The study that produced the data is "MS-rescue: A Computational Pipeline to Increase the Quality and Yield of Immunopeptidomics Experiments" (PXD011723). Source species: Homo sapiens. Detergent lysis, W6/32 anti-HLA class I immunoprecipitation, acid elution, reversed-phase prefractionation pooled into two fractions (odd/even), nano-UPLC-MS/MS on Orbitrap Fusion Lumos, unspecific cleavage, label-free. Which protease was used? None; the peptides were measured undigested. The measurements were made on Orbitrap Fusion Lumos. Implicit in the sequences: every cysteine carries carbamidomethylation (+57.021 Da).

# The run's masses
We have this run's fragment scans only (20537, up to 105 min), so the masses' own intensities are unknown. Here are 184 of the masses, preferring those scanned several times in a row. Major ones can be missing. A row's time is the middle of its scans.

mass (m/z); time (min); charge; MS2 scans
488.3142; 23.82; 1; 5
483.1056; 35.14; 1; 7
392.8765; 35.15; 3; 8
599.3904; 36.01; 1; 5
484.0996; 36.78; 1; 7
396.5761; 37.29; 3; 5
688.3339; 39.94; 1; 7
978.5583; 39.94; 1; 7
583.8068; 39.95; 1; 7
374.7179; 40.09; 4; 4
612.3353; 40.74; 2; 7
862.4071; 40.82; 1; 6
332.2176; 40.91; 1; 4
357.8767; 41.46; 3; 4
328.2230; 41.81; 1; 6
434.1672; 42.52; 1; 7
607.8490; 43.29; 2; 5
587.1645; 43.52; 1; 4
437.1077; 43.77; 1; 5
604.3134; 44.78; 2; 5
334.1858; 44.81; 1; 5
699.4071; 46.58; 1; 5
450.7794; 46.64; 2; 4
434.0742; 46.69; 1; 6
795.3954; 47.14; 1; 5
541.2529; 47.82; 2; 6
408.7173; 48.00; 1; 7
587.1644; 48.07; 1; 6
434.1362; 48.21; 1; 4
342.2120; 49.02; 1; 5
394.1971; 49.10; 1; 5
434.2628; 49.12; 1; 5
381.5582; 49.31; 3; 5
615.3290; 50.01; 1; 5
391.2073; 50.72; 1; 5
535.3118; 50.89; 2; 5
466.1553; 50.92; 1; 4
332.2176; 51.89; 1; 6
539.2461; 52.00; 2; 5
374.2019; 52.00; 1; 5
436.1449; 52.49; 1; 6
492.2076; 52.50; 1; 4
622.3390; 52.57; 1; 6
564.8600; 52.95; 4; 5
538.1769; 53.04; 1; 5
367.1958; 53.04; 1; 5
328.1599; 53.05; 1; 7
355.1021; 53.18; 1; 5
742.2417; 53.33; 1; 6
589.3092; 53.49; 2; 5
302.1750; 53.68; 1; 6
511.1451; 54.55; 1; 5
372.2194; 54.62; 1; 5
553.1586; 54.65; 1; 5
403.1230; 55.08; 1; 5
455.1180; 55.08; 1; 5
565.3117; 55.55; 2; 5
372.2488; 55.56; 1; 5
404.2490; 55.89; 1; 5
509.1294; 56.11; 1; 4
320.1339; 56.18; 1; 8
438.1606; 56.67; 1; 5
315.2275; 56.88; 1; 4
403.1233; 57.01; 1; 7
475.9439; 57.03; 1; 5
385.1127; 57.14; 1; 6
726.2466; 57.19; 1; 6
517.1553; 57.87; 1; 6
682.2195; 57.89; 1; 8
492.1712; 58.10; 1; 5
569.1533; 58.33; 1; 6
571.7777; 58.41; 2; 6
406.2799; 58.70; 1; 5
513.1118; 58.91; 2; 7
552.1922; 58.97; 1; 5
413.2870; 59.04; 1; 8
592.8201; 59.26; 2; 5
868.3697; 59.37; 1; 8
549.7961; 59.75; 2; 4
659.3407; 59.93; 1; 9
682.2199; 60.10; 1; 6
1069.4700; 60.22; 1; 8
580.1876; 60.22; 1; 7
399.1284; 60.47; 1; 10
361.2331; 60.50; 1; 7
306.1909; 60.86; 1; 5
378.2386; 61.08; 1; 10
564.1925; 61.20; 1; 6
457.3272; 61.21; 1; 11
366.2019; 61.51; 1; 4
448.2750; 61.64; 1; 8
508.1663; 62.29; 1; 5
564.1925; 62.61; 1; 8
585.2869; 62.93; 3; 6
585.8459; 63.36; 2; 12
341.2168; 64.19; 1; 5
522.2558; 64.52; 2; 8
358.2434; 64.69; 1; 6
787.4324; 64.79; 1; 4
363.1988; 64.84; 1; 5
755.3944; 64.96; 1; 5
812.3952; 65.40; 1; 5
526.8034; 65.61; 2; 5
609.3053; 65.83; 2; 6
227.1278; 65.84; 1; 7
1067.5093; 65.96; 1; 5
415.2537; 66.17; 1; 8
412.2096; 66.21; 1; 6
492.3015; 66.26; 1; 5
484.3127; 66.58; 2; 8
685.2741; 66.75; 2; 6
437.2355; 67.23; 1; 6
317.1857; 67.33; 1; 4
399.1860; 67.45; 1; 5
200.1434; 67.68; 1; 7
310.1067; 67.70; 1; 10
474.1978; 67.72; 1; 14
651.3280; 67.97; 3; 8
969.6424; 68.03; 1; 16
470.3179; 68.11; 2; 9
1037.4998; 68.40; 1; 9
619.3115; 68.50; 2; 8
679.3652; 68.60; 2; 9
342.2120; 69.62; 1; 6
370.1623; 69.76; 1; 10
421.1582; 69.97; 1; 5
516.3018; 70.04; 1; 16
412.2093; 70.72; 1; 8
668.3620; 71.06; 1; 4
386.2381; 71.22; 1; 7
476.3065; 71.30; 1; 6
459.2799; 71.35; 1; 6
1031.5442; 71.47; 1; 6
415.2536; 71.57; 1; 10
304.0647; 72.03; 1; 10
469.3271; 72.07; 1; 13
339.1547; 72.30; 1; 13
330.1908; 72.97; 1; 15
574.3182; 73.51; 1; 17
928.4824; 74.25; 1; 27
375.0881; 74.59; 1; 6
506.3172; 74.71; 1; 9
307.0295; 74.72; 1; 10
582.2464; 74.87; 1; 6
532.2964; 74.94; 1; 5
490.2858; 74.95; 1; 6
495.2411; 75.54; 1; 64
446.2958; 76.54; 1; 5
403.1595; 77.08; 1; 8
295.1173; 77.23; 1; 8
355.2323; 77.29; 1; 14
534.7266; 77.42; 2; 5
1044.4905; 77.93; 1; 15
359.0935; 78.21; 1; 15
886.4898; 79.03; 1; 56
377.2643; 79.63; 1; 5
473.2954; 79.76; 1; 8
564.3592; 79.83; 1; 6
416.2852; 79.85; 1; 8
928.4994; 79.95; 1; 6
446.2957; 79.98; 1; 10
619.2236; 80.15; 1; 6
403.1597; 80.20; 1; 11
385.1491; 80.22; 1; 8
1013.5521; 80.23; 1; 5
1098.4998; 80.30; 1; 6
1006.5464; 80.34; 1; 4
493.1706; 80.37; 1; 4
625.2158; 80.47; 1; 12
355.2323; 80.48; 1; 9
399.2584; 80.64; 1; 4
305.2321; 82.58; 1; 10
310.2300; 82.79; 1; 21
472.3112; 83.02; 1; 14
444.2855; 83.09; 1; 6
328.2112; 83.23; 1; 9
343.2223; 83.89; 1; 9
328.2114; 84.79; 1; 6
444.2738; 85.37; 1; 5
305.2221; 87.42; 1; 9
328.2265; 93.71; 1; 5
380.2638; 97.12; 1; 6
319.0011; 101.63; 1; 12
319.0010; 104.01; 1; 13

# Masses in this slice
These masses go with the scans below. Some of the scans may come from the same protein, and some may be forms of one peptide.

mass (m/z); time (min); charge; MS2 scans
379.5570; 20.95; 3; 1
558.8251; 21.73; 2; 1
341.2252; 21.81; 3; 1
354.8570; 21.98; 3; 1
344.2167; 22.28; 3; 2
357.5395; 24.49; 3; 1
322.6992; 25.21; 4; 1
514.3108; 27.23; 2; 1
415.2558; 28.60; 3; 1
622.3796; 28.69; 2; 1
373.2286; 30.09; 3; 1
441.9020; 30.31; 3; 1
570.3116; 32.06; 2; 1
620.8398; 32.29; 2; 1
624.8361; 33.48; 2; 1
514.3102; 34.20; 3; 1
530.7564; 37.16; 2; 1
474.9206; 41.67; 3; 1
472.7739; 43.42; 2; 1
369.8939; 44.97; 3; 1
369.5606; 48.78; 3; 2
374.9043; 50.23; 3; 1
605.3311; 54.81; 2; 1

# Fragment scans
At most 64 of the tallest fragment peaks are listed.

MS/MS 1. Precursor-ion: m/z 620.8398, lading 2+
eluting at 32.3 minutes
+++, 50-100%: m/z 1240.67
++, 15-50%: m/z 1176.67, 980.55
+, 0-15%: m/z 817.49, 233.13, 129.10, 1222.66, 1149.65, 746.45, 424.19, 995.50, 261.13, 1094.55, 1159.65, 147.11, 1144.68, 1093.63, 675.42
Fragment assignments: 147.11 is y1 +K; 675.42 is y6; 746.45 is y7 +A; 817.49 is y8 +A; 980.55 is y9 +Y; 1093.63 is y10 +L; 261.13 is b2 +M[Oxidation]L; 424.19 is b3 +Y; 995.50 is b9; 129.10 is y1-H2O; 233.13 is a2; 1240.67 is parent
Best candidate: M[Oxidation]LYAATRATVK (99%)
Protein: Twinfilin-2 (TWF2, Q6IBS0)

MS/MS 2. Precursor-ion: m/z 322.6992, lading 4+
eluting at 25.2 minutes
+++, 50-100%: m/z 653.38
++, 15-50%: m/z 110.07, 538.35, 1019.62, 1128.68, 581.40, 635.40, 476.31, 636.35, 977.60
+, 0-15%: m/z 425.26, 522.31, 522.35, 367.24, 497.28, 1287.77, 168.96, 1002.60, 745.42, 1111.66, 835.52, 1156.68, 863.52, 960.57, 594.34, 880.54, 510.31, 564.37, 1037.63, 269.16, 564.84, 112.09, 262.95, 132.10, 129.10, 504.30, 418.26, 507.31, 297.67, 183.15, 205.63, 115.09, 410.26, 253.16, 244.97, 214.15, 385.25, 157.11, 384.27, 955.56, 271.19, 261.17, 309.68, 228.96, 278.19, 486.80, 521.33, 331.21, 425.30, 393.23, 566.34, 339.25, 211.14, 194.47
Fragment assignments: 132.10 is y1 +L; 269.16 is y2 +H; 425.26 is y3 +R; 538.35 is y4 +L; 635.40 is y5 +P; 566.34 is y9(2+); 410.26 is b3 +RPR; 205.63 is b3(2+); 653.38 is b5 +KD; 863.52 is b7 +PL; 1019.62 is b8 +R; 510.31 is b8(2+); 1156.68 is b9 +H; 393.23 is b3-NH3; 521.33 is b4-NH3; 261.17 is b4-NH3(2+); 636.35 is b5-NH3; 1002.60 is b8-NH3; 835.52 is a7; 1128.68 is a9; 1287.77 is parent; 183.15 is internal-PL-CO; 211.14 is internal-PL; 367.24 is internal-PLR; 497.28 is internal-PRKD; 504.30 is internal-PLRH; 594.34 is internal-PRKDP; 110.07 is Imm-H; 112.09 is Imm-R-NH3
Best candidate: RPRKDPLRHL (99%)
Protein: Zinc phosphodiesterase ELAC protein 2 (ELAC2, Q9BQ52)

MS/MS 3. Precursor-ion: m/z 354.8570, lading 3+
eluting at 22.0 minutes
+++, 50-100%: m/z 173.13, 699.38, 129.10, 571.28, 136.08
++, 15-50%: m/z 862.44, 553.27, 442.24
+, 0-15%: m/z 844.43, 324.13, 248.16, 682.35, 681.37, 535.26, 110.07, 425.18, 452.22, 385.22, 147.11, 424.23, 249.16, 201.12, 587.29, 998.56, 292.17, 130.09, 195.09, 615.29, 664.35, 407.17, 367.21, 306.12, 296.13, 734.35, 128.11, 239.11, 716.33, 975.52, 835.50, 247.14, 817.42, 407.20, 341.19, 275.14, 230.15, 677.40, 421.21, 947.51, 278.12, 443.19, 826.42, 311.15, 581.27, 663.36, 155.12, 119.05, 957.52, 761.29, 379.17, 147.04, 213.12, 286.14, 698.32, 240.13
Fragment assignments: 147.11 is y1 +K; 248.16 is y2 +T; 385.22 is y3 +H; 442.24 is y4 +G; 571.28 is y5 +E; 699.38 is y6 +K; 862.44 is y7 +Y; 975.52 is y8 +L; 201.12 is b2 +SL; 129.10 is y1-H2O; 130.09 is y1-NH3; 230.15 is y2-H2O; 367.21 is y3-H2O; 424.23 is y4-H2O; 553.27 is y5-H2O; 681.37 is y6-H2O; 682.35 is y6-NH3; 341.19 is y6-H2O(2+); 844.43 is y7-H2O; 957.52 is y8-H2O; 173.13 is a2; 195.09 is internal-GH; 239.11 is internal-HT; 278.12 is internal-GHT-H2O; 292.17 is internal-YK; 296.13 is internal-GHT; 306.12 is internal-EGH-H2O; 324.13 is internal-EGH; 421.21 is internal-YKE; 425.18 is internal-EGHT; 452.22 is internal-KEGH; 110.07 is Imm-H; 136.08 is Imm-Y
Best candidate: SLYKEGHTK (99%)
Protein: Chromodomain-helicase-DNA-binding protein 3 (CHD3, Q12873)

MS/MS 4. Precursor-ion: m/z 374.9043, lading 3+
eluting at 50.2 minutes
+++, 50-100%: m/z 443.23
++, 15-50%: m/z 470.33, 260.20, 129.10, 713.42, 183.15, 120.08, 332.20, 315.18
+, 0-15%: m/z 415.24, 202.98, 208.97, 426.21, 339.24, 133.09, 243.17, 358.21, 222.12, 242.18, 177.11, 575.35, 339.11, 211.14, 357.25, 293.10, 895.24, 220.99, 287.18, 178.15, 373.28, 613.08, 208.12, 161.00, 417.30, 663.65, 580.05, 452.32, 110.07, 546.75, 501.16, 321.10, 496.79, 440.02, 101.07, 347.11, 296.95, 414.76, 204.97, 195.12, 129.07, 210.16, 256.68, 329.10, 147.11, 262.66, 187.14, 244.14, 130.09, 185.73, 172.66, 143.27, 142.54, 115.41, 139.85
Fragment assignments: 260.20 is y2 +KI; 373.28 is y3 +L; 187.14 is y3(2+); 470.33 is y4 +P; 244.14 is b2 +RS; 315.18 is b3 +A; 443.23 is b4 +Q; 222.12 is b4(2+); 242.18 is y2-H2O; 243.17 is y2-NH3; 452.32 is y4-H2O; 426.21 is b4-NH3; 287.18 is a3; 415.24 is a4; 183.15 is internal-PL-CO; 211.14 is internal-PL; 339.24 is internal-PLK; 101.07 is Imm-Q
Best candidate: RSAQPLPLKI (99%)
Protein: Apoptotic chromatin condensation inducer in the nucleus (ACIN1, Q9UKV3)

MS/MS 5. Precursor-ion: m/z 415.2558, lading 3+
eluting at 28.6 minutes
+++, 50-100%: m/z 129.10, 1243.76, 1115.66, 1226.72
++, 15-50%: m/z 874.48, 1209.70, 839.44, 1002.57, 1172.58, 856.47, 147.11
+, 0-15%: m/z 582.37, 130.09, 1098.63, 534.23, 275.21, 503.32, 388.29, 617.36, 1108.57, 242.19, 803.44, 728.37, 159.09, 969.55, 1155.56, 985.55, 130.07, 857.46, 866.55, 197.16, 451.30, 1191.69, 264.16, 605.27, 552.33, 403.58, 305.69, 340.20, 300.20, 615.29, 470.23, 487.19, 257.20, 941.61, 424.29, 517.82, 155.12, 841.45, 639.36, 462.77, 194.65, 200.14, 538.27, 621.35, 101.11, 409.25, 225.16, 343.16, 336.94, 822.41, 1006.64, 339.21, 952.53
Fragment assignments: 147.11 is y1 +K; 275.21 is y2 +K; 388.29 is y3 +I; 194.65 is y3(2+); 503.32 is y4 +D; 617.36 is y5 +N; 803.44 is y6 +W; 874.48 is y7 +A; 1002.57 is y8 +K; 1115.66 is y9 +L; 242.19 is b2 +KL; 856.47 is b7; 969.55 is b8 +I; 129.10 is y1-H2O; 130.09 is y1-NH3; 257.20 is y2-H2O; 857.46 is y7-NH3; 985.55 is y8-NH3; 1098.63 is y9-NH3; 225.16 is b2-NH3; 424.29 is b4-NH3; 305.69 is b5-NH3(2+); 839.44 is b7-NH3; 952.53 is b8-NH3; 101.11 is a1; 409.25 is parent-H2O(3+); 1243.76 is parent; 200.14 is internal-KA; 343.16 is internal-NDI; 487.19 is internal-AWND; 159.09 is Imm-W
Best candidate: KLKAWNDIKK (99%)
Protein: Large ribosomal subunit protein uL4 (RPL4, P36578)

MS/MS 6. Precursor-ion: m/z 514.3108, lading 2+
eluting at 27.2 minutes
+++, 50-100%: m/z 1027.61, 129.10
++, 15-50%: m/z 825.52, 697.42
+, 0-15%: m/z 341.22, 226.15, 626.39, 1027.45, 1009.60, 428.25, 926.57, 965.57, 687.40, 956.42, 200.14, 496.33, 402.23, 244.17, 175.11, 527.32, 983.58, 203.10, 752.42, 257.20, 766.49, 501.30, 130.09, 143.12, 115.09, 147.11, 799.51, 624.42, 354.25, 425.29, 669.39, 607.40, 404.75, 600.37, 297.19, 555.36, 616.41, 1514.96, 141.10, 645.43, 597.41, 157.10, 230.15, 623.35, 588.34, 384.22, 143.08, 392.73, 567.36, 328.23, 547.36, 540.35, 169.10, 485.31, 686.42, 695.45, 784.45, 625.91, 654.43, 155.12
Fragment assignments: 147.11 is y1 +K; 244.17 is y2 +P; 341.22 is y3 +P; 428.25 is y4 +S; 527.32 is y5 +V; 626.39 is y6 +V; 697.42 is y7 +A; 825.52 is y8 +K; 926.57 is y9 +T; 203.10 is b2 +TT; 402.23 is b4 +KA; 501.30 is b5 +V; 600.37 is b6 +V; 687.40 is b7 +S; 784.45 is b8 +P; 392.73 is b8(2+); 129.10 is y1-H2O; 130.09 is y1-NH3; 226.15 is y2-H2O; 404.75 is y8-NH3(2+); 384.22 is b4-H2O; 669.39 is b7-H2O; 175.11 is a2; 1027.61 is parent
Best candidate: TTKAVVSPPK (99%)
Protein: RANBP2-like and GRIP domain-containing protein 1 (RGPD1, P0DJD0) (or a close relative)

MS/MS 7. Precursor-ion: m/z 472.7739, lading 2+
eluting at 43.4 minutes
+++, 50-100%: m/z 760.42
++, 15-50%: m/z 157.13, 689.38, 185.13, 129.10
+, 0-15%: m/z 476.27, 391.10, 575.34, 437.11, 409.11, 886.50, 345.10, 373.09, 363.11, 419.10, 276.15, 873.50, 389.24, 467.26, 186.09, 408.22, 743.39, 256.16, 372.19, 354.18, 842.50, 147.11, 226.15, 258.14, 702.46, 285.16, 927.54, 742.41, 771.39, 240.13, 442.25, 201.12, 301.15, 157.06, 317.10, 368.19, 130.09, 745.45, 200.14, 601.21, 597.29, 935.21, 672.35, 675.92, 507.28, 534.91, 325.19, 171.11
Fragment assignments: 147.11 is y1 +K; 276.15 is y2 +E; 389.24 is y3 +I; 476.27 is y4 +S; 575.34 is y5 +V; 689.38 is y6 +N; 760.42 is y7 +A; 873.50 is y8 +L; 185.13 is b2 +AL; 256.16 is b3 +A; 129.10 is y1-H2O; 130.09 is y1-NH3; 258.14 is y2-H2O; 672.35 is y6-NH3; 742.41 is y7-H2O; 743.39 is y7-NH3; 157.13 is a2; 186.09 is internal-AN; 201.12 is internal-SI; 285.16 is internal-ANV; 301.15 is internal-NVS; 372.19 is internal-ANVS
Best candidate: ALANVSIEK (99%)
Protein: Coatomer subunit beta (COPB1, P53618)

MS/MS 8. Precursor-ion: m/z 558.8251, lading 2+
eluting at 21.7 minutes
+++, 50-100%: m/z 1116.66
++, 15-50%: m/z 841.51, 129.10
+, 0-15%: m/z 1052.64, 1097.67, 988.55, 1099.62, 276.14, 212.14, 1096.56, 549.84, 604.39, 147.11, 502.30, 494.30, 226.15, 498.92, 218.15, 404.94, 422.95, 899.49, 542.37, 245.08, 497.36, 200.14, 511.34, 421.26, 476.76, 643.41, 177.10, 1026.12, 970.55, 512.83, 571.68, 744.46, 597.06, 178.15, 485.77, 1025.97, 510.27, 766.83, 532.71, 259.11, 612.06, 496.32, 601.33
Fragment assignments: 147.11 is y1 +K; 218.15 is y2 +A; 542.37 is y5 +PVK; 643.41 is y6 +T; 744.46 is y7 +T; 841.51 is y8 +P; 421.26 is y8(2+); 988.55 is y9 +M[Oxidation]; 276.14 is b2 +KM[Oxidation]; 899.49 is b8; 970.55 is b9 +A; 485.77 is b9(2+); 129.10 is y1-H2O; 200.14 is y2-H2O; 212.14 is b2-CH4SO; 259.11 is b2-NH3; 476.76 is b9-H2O(2+)
Best candidate: KM[Oxidation]PTTPVKAK (99%)
Protein: TBC1 domain family member 22A (TBC1D22A, Q8WUA7)

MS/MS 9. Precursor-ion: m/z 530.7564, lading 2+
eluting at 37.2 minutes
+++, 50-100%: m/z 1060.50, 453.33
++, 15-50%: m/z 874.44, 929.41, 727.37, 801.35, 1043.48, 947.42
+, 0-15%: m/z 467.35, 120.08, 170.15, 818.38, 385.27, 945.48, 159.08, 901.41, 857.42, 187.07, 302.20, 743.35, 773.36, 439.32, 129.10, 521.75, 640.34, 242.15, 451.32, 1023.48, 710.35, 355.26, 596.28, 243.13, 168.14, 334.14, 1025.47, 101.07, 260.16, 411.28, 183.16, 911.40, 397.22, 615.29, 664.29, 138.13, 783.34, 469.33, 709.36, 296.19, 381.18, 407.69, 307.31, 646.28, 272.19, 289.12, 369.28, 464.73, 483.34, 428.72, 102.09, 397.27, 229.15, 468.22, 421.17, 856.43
Fragment assignments: 260.16 is y2 +QL; 397.22 is y3 +H; 640.34 is y5 +KD; 727.37 is y6 +S; 874.44 is y7 +F; 945.48 is y8 +A; 187.07 is b2 +DA; 334.14 is b3 +F; 421.17 is b4 +S; 664.29 is b6 +KD; 801.35 is b7 +H; 929.41 is b8 +Q; 242.15 is y2-H2O; 243.13 is y2-NH3; 709.36 is y6-H2O; 710.35 is y6-NH3; 856.43 is y7-H2O; 857.42 is y7-NH3; 428.72 is y7-H2O(2+); 464.73 is y8-NH3(2+); 646.28 is b6-H2O; 783.34 is b7-H2O; 911.40 is b8-H2O; 159.08 is a2; 773.36 is a7; 901.41 is a8; 521.75 is parent-H2O(2+); 1060.50 is parent; 468.22 is internal-SKDH; 101.07 is Imm-Q; 120.08 is Imm-F
Best candidate: DAFSKDHQL (99%)
Protein: Tubulin epsilon chain (TUBE1, Q9UJT0)

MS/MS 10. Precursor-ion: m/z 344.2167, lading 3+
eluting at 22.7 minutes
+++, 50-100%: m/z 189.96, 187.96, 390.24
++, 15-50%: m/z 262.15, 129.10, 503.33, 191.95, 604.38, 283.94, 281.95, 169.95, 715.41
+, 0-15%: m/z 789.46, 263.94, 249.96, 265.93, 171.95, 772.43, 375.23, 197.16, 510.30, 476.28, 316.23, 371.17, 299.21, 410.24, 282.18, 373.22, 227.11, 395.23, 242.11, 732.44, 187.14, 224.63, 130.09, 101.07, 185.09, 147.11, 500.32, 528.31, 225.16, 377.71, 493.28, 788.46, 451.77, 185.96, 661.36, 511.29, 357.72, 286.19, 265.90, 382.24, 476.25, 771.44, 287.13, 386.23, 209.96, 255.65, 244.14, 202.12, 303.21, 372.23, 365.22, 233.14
Fragment assignments: 147.11 is y1 +K; 303.21 is y2 +R; 390.24 is y3 +S; 503.33 is y4 +I; 604.38 is y5 +T; 732.44 is y6 +Q; 789.46 is y7 +G; 395.23 is y7(2+); 451.77 is y8(2+) +L; 299.21 is b3 +KLG; 528.31 is b5 +QT; 129.10 is y1-H2O; 130.09 is y1-NH3; 286.19 is y2-NH3; 372.23 is y3-H2O; 373.22 is y3-NH3; 715.41 is y6-NH3; 357.72 is y6-H2O(2+); 771.44 is y7-H2O; 772.43 is y7-NH3; 386.23 is y7-H2O(2+); 225.16 is b2-NH3; 282.18 is b3-NH3; 410.24 is b4-NH3; 510.30 is b5-H2O; 511.29 is b5-NH3; 255.65 is b5-H2O(2+); 500.32 is a5; 287.13 is internal-GQT; 101.07 is Imm-Q
Best candidate: KLGQTISRK (99%)
Protein: [F-actin]-monooxygenase MICAL3 (MICAL3, Q7RTP6)

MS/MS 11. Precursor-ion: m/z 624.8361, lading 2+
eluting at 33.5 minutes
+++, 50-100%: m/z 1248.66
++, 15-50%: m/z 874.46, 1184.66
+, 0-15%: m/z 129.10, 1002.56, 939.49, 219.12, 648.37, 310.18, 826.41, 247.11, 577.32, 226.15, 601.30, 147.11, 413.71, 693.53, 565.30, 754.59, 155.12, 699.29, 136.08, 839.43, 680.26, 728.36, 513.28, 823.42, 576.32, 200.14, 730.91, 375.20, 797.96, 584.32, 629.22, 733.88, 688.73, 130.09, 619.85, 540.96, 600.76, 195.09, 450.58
Fragment assignments: 147.11 is y1 +K; 310.18 is y2 +Y; 648.37 is y5 +PQI; 874.46 is y7 +PE; 1002.56 is y8 +K; 247.11 is b2 +M[Oxidation]V; 375.20 is b3 +K; 601.30 is b5 +PE; 826.41 is b7 +PQ; 413.71 is b7(2+); 939.49 is b8 +I; 129.10 is y1-H2O; 130.09 is y1-NH3; 219.12 is a2; 1248.66 is parent; 565.30 is internal-PEPQI; 728.36 is internal-PEPQIY; 136.08 is Imm-Y
Best candidate: M[Oxidation]VKPEPQIYK (99%)
Protein: Bifunctional epoxide hydrolase 2 (EPHX2, P34913)

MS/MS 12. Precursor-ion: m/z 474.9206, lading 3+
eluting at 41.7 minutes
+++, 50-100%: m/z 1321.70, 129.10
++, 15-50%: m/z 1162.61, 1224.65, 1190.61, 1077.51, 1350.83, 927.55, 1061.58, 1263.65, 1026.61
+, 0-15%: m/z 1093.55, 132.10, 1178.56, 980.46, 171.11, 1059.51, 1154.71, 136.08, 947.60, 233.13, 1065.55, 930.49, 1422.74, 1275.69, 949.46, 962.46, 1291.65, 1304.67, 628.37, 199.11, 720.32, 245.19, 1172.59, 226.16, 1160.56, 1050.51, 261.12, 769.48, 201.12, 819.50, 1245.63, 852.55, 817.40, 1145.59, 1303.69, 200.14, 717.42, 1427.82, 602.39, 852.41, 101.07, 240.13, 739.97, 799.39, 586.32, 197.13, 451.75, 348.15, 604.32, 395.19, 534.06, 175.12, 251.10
Fragment assignments: 132.10 is y1 +L; 245.19 is y2 +I; 602.39 is y5 +TKQ; 717.42 is y6 +D; 1061.58 is y9 +SEK; 1224.65 is y10 +Y; 1321.70 is y11 +P; 199.11 is b2 +TP; 1050.51 is b9; 1178.56 is b10 +Q; 1291.65 is b11 +I; 604.32 is y10-NH3(2+); 1303.69 is y11-H2O; 1304.67 is y11-NH3; 1160.56 is b10-H2O; 171.11 is a2; 1263.65 is a11; 1422.74 is parent; 348.15 is internal-PYS; 720.32 is internal-PYSEKD; 101.07 is Imm-Q; 136.08 is Imm-Y
Best candidate: TPYSEKDTKQIL (95%)
Protein: RuvB-like 2 (RUVBL2, Q9Y230)

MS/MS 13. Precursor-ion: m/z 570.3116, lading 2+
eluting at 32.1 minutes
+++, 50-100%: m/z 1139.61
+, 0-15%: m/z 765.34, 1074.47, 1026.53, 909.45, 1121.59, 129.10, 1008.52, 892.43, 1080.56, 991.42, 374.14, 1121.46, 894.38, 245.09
Fragment assignments: 909.45 is b8; 1008.52 is b9 +V; 892.43 is b8-NH3; 1139.61 is parent
Best candidate: RPRPSGEEVL (60%) or something unlisted (40%)
Protein: DNA replication licensing factor MCM5 (MCM5, P33992), if the peptide is right

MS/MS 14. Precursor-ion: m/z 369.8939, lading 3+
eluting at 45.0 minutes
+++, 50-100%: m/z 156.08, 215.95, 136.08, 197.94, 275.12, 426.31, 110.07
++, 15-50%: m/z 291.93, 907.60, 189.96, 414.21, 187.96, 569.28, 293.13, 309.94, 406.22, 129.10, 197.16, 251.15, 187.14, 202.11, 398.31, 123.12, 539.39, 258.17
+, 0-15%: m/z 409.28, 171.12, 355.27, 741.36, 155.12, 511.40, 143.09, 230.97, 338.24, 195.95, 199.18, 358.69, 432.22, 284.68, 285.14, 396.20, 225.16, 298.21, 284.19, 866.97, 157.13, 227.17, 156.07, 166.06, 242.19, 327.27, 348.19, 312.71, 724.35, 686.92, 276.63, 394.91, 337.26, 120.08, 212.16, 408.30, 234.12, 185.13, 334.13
Fragment assignments: 156.08 is y1 +H; 293.13 is y2 +H; 406.22 is y3 +L; 569.28 is y4 +Y; 285.14 is y4(2+); 242.19 is b2 +KL; 355.27 is b3 +L; 426.31 is b4 +A; 539.39 is b5 +I; 275.12 is y2-H2O; 225.16 is b2-NH3; 337.26 is b3-H2O; 338.24 is b3-NH3; 408.30 is b4-H2O; 409.28 is b4-NH3; 327.27 is a3; 398.31 is a4; 511.40 is a5; 298.21 is internal-LLA; 348.19 is internal-AIY; 414.21 is internal-YLH; 110.07 is Imm-H; 136.08 is Imm-Y
Best candidate: KLLAIYLHH (99%)
Protein: FAS-associated factor 1 (FAF1, Q9UNN5)

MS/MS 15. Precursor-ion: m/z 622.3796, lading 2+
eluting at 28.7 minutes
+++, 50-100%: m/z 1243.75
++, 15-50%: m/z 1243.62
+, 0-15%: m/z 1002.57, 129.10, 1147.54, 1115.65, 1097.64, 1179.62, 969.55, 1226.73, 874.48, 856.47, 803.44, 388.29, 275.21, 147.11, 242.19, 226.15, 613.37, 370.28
Same neutral mass as scan 5, in a different charge state and at about the same time. Recurring here: that scan's b8, y1, y2, y3, y6, y7, y8 and y9.
Fragment assignments: 147.11 is y1 +K; 275.21 is y2 +K; 388.29 is y3 +I; 803.44 is y6 +WND; 874.48 is y7 +A; 1002.57 is y8 +K; 1115.65 is y9 +L; 242.19 is b2 +KL; 370.28 is b3 +K; 856.47 is b7; 969.55 is b8 +I; 1097.64 is b9 +K; 129.10 is y1-H2O; 613.37 is parent-H2O(2+); 1243.75 is parent
Best candidate: KLKAWNDIKK (99%)
Protein: Large ribosomal subunit protein uL4 (RPL4, P36578)

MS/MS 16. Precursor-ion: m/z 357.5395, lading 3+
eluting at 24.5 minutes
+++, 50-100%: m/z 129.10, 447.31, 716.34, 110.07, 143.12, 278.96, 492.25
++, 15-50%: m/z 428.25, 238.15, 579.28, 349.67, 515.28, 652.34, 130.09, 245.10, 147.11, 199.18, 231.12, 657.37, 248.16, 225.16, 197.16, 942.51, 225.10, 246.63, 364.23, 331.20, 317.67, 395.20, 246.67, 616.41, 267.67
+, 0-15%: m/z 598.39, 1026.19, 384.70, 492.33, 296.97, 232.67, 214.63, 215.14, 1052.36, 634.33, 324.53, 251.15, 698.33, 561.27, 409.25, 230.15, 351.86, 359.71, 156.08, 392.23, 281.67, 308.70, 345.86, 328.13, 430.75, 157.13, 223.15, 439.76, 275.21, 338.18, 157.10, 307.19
Fragment assignments: 147.11 is y1 +K; 248.16 is y2 +T; 395.20 is y3 +M[Oxidation]; 492.25 is y4 +P; 246.63 is y4(2+); 579.28 is y5 +S; 716.34 is y6 +H; 942.51 is y8 +LL; 492.33 is b4; 246.67 is b4(2+); 129.10 is y1-H2O; 130.09 is y1-NH3; 230.15 is y2-H2O; 331.20 is y3-CH4SO; 428.25 is y4-CH4SO; 214.63 is y4-CH4SO(2+); 515.28 is y5-CH4SO; 561.27 is y5-H2O; 652.34 is y6-CH4SO; 698.33 is y6-H2O; 349.67 is y6-H2O(2+); 225.16 is b2-NH3; 238.15 is b4-NH3(2+); 281.67 is b5-NH3(2+); 351.86 is parent-NH3(3+); 338.18 is internal-LHS; 364.23 is internal-LLH; 110.07 is Imm-H
Best candidate: KLLHSPM[Oxidation]TK (99%)
Protein: Guanine nucleotide-binding protein-like 3-like protein (GNL3L, Q9NVN8)

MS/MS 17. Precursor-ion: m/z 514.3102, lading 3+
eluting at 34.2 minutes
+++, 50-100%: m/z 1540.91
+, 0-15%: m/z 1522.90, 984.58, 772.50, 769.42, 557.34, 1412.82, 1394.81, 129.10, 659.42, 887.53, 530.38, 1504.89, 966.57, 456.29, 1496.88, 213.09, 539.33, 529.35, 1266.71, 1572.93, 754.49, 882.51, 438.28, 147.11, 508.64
Fragment assignments: 147.11 is y1 +K; 530.38 is y4 +VRK; 659.42 is y5 +E; 772.50 is y6 +L; 887.53 is y7 +D; 984.58 is y8 +P; 456.29 is b4; 557.34 is b5 +T; 769.42 is b7 +PD; 882.51 is b8 +L; 1266.71 is b11 +EVR; 1394.81 is b12 +K; 129.10 is y1-H2O; 754.49 is y6-H2O; 966.57 is y8-H2O; 438.28 is b4-H2O; 539.33 is b5-H2O; 529.35 is a5; 508.64 is parent-NH3(3+); 1540.91 is parent
Best candidate: RVLSTPDLEVRKK (99%)
Protein: Coatomer subunit beta (COPB1, P53618)

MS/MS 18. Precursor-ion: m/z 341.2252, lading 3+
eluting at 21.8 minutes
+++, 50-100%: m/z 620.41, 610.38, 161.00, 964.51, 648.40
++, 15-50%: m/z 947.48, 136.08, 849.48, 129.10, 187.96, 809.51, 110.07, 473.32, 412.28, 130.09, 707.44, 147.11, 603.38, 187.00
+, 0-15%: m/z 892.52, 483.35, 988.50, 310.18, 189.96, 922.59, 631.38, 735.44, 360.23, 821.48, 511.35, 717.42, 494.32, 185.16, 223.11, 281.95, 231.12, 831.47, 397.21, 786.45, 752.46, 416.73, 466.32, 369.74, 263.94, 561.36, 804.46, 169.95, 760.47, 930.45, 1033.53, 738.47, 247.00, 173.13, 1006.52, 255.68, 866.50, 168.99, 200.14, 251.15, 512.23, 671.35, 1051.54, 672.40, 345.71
Fragment assignments: 360.23 is y3 +KGR; 473.32 is y4 +L; 610.38 is y5 +H; 738.47 is y6 +K; 369.74 is y6(2+); 809.51 is y7 +A; 922.59 is y8 +I; 185.16 is a2; 110.07 is Imm-H
Best candidate: VIAKHLKGR (99%)
Protein: Transcriptional activator Myb (MYB, P10242)
Likely co-fragmented peptide: RVRVHSNDSYK (4+, m/z 340.93): 147.11 is y1; 310.18 is y2; 397.21 is y3; 412.28 is b3; 511.35 is b4; 512.23 is y4; 648.40 is b5; 735.44 is b6; 849.48 is b7; 964.51 is b8; 1051.54 is b9

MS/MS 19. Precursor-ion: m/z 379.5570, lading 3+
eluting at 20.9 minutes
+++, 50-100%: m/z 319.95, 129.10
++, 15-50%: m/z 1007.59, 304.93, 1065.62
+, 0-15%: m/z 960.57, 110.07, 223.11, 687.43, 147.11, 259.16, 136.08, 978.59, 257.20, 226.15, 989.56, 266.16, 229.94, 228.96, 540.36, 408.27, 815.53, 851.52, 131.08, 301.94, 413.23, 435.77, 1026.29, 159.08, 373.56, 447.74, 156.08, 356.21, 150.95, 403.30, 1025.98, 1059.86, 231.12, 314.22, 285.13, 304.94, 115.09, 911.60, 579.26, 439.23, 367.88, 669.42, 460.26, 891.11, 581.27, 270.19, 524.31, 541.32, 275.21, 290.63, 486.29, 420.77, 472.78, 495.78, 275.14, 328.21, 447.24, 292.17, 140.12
Fragment assignments: 147.11 is y1 +K; 275.21 is y2 +K; 403.30 is y3 +K; 540.36 is y4 +H; 687.43 is y5 +F; 815.53 is y6 +K; 408.27 is y6(2+); 978.59 is y7 +Y; 1065.62 is y8 +S; 159.08 is b2 +AS; 495.78 is b8(2+); 129.10 is y1-H2O; 257.20 is y2-H2O; 524.31 is y8-H2O(2+); 131.08 is a2; 373.56 is parent-H2O(3+); 413.23 is internal-KFH; 439.23 is internal-YKF; 541.32 is internal-KFHK; 110.07 is Imm-H; 136.08 is Imm-Y
Best candidate: ASYKFHKKK (99%)
Protein: rRNA N(6)-adenosine-methyltransferase METTL5 (METTL5, Q9NRN9)

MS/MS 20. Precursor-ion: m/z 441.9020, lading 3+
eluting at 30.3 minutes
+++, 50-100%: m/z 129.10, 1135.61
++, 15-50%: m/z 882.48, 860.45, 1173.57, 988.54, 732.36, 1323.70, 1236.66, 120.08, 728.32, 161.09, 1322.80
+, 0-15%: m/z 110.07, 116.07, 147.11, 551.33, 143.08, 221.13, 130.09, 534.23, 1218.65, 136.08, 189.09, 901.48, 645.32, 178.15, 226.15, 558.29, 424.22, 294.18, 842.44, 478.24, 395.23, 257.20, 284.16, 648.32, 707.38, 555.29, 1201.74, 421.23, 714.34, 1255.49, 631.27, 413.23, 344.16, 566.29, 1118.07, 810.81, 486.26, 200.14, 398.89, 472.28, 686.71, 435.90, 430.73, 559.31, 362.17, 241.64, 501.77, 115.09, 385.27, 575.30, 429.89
Fragment assignments: 147.11 is y1 +K; 294.18 is y2 +F; 395.23 is y3 +T; 558.29 is y4 +Y; 645.32 is y5 +S; 732.36 is y6 +S; 860.45 is y7 +K; 430.73 is y7(2+); 988.54 is y8 +K; 1135.61 is y9 +F; 1236.66 is y10 +T; 189.09 is b2 +ST; 129.10 is y1-H2O; 130.09 is y1-NH3; 714.34 is y6-H2O; 842.44 is y7-H2O; 486.26 is y8-NH3(2+); 1218.65 is y10-H2O; 161.09 is a2; 435.90 is parent-H2O(3+); 257.20 is internal-KK; 120.08 is Imm-F; 136.08 is Imm-Y
Best candidate: STFKKSSYTFK (99%)
Protein: Neuropilin and tolloid-like protein 2 (NETO2, Q8NC67)

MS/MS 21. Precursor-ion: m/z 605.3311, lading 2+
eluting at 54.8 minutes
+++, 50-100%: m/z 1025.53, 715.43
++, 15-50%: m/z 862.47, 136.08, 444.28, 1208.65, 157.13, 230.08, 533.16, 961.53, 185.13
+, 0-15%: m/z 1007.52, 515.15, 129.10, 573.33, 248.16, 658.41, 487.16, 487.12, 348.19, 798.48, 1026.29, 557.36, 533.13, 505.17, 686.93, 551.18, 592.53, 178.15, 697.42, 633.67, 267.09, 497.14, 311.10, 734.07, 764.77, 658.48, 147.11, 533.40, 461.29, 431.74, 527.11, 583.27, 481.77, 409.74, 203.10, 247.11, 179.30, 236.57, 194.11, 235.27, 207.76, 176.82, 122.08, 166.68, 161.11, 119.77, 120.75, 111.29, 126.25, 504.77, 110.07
Fragment assignments: 147.11 is y1 +K; 248.16 is y2 +T; 444.28 is y4 +PV; 557.36 is y5 +L; 658.41 is y6 +T; 715.43 is y7 +G; 862.47 is y8 +M[Oxidation]; 431.74 is y8(2+); 1025.53 is y9 +Y; 185.13 is b2 +AL; 348.19 is b3 +Y; 129.10 is y1-H2O; 697.42 is y7-H2O; 798.48 is y8-CH4SO; 961.53 is y9-CH4SO; 1007.52 is y9-H2O; 157.13 is a2; 573.33 is parent-CH4SO(2+); 311.10 is internal-YM[Oxidation]; 136.08 is Imm-Y
Best candidate: ALYM[Oxidation]GTLPVTK (99%)
Protein: Amyloid-beta A4 precursor protein-binding family B member 3 (APBB3, O95704)

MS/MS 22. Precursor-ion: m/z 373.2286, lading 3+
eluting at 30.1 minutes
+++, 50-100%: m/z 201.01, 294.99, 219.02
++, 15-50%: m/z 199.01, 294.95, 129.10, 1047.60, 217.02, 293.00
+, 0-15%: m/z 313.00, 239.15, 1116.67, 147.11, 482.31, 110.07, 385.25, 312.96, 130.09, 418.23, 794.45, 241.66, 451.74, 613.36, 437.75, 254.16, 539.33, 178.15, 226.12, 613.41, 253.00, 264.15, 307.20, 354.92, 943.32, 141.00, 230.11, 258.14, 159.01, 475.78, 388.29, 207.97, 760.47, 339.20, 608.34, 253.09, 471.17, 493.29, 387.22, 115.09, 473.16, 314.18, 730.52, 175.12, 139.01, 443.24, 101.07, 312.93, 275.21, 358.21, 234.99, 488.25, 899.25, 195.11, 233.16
Fragment assignments: 147.11 is y1 +K; 275.21 is y2 +K; 388.29 is y3 +L; 613.41 is y5 +PQ; 307.20 is y5(2+); 760.47 is y6 +F; 254.16 is y6(3+); 358.21 is b3 +KTQ; 129.10 is y1-H2O; 130.09 is y1-NH3; 488.25 is b4-NH3; 101.07 is Imm-Q
Best candidate: KTQFPQLKK (90%)
Protein: Structural maintenance of chromosomes protein 1B (SMC1B, Q8NDV3)

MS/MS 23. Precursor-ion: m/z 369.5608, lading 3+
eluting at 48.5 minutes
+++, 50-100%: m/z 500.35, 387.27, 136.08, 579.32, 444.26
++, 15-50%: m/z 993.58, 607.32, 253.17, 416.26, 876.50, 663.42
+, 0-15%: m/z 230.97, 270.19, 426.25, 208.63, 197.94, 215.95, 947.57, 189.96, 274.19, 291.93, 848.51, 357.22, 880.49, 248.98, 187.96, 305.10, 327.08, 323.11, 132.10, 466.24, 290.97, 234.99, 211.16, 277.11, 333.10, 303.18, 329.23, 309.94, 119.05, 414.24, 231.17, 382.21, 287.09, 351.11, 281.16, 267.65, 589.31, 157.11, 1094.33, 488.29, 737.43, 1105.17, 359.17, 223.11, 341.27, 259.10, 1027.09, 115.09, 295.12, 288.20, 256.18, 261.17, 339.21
Fragment assignments: 132.10 is y1 +L; 231.17 is y2 +V; 387.27 is y3 +R; 500.35 is y4 +I; 663.42 is y5 +Y; 993.58 is y8 +RSS; 270.19 is b2 +IR; 357.22 is b3 +S; 444.26 is b4 +S; 607.32 is b5 +Y; 876.50 is b7 +IR; 488.29 is b8(2+) +V; 253.17 is b2-NH3; 339.21 is b3-H2O; 426.25 is b4-H2O; 589.31 is b5-H2O; 329.23 is a3; 416.26 is a4; 579.32 is a5; 848.51 is a7; 256.18 is internal-RV; 136.08 is Imm-Y
Best candidate: IRSSYIRVL (99%)
Protein: DNA replication licensing factor MCM5 (MCM5, P33992)

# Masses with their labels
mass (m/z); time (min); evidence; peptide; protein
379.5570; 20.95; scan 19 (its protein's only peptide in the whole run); ASYKFHKKK; METTL5 (rests on one peptide)
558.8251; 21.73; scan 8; KM[Oxidation]PTTPVKAK; TBC1D22A
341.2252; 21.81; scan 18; VIAKHLKGR; MYB
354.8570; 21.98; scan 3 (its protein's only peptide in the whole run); SLYKEGHTK; CHD3 (rests on one peptide)
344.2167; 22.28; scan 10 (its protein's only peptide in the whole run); KLGQTISRK; MICAL3 (rests on one peptide)
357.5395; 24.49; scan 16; KLLHSPM[Oxidation]TK; GNL3L
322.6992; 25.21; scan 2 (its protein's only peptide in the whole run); RPRKDPLRHL; ELAC2 (rests on one peptide)
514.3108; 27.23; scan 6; TTKAVVSPPK; RGPD1 (or a close relative)
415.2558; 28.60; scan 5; KLKAWNDIKK; RPL4
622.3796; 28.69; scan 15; KLKAWNDIKK; RPL4
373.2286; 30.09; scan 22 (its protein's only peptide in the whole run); KTQFPQLKK; SMC1B (rests on one peptide)
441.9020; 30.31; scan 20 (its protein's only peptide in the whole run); STFKKSSYTFK; NETO2 (rests on one peptide)
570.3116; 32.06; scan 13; RPRPSGEEVL (uncertain); MCM5, if the peptide is right
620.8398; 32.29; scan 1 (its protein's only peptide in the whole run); M[Oxidation]LYAATRATVK; TWF2 (rests on one peptide)
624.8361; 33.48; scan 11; M[Oxidation]VKPEPQIYK; EPHX2
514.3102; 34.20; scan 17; RVLSTPDLEVRKK; COPB1
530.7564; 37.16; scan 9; DAFSKDHQL; TUBE1
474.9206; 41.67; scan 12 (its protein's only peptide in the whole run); TPYSEKDTKQIL; RUVBL2 (rests on one peptide)
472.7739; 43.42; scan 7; ALANVSIEK; COPB1
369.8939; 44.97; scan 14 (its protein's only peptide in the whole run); KLLAIYLHH; FAF1 (rests on one peptide)
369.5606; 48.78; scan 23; IRSSYIRVL; MCM5
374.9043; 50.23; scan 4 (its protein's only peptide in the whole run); RSAQPLPLKI; ACIN1 (rests on one peptide)
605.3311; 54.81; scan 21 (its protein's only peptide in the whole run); ALYM[Oxidation]GTLPVTK; APBB3 (rests on one peptide)

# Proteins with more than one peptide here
- Scans 7 and 17: 2 peptides of Coatomer subunit beta (COPB1, P53618). These scans cover residues 327-339 and 905-913 of its 953 residues.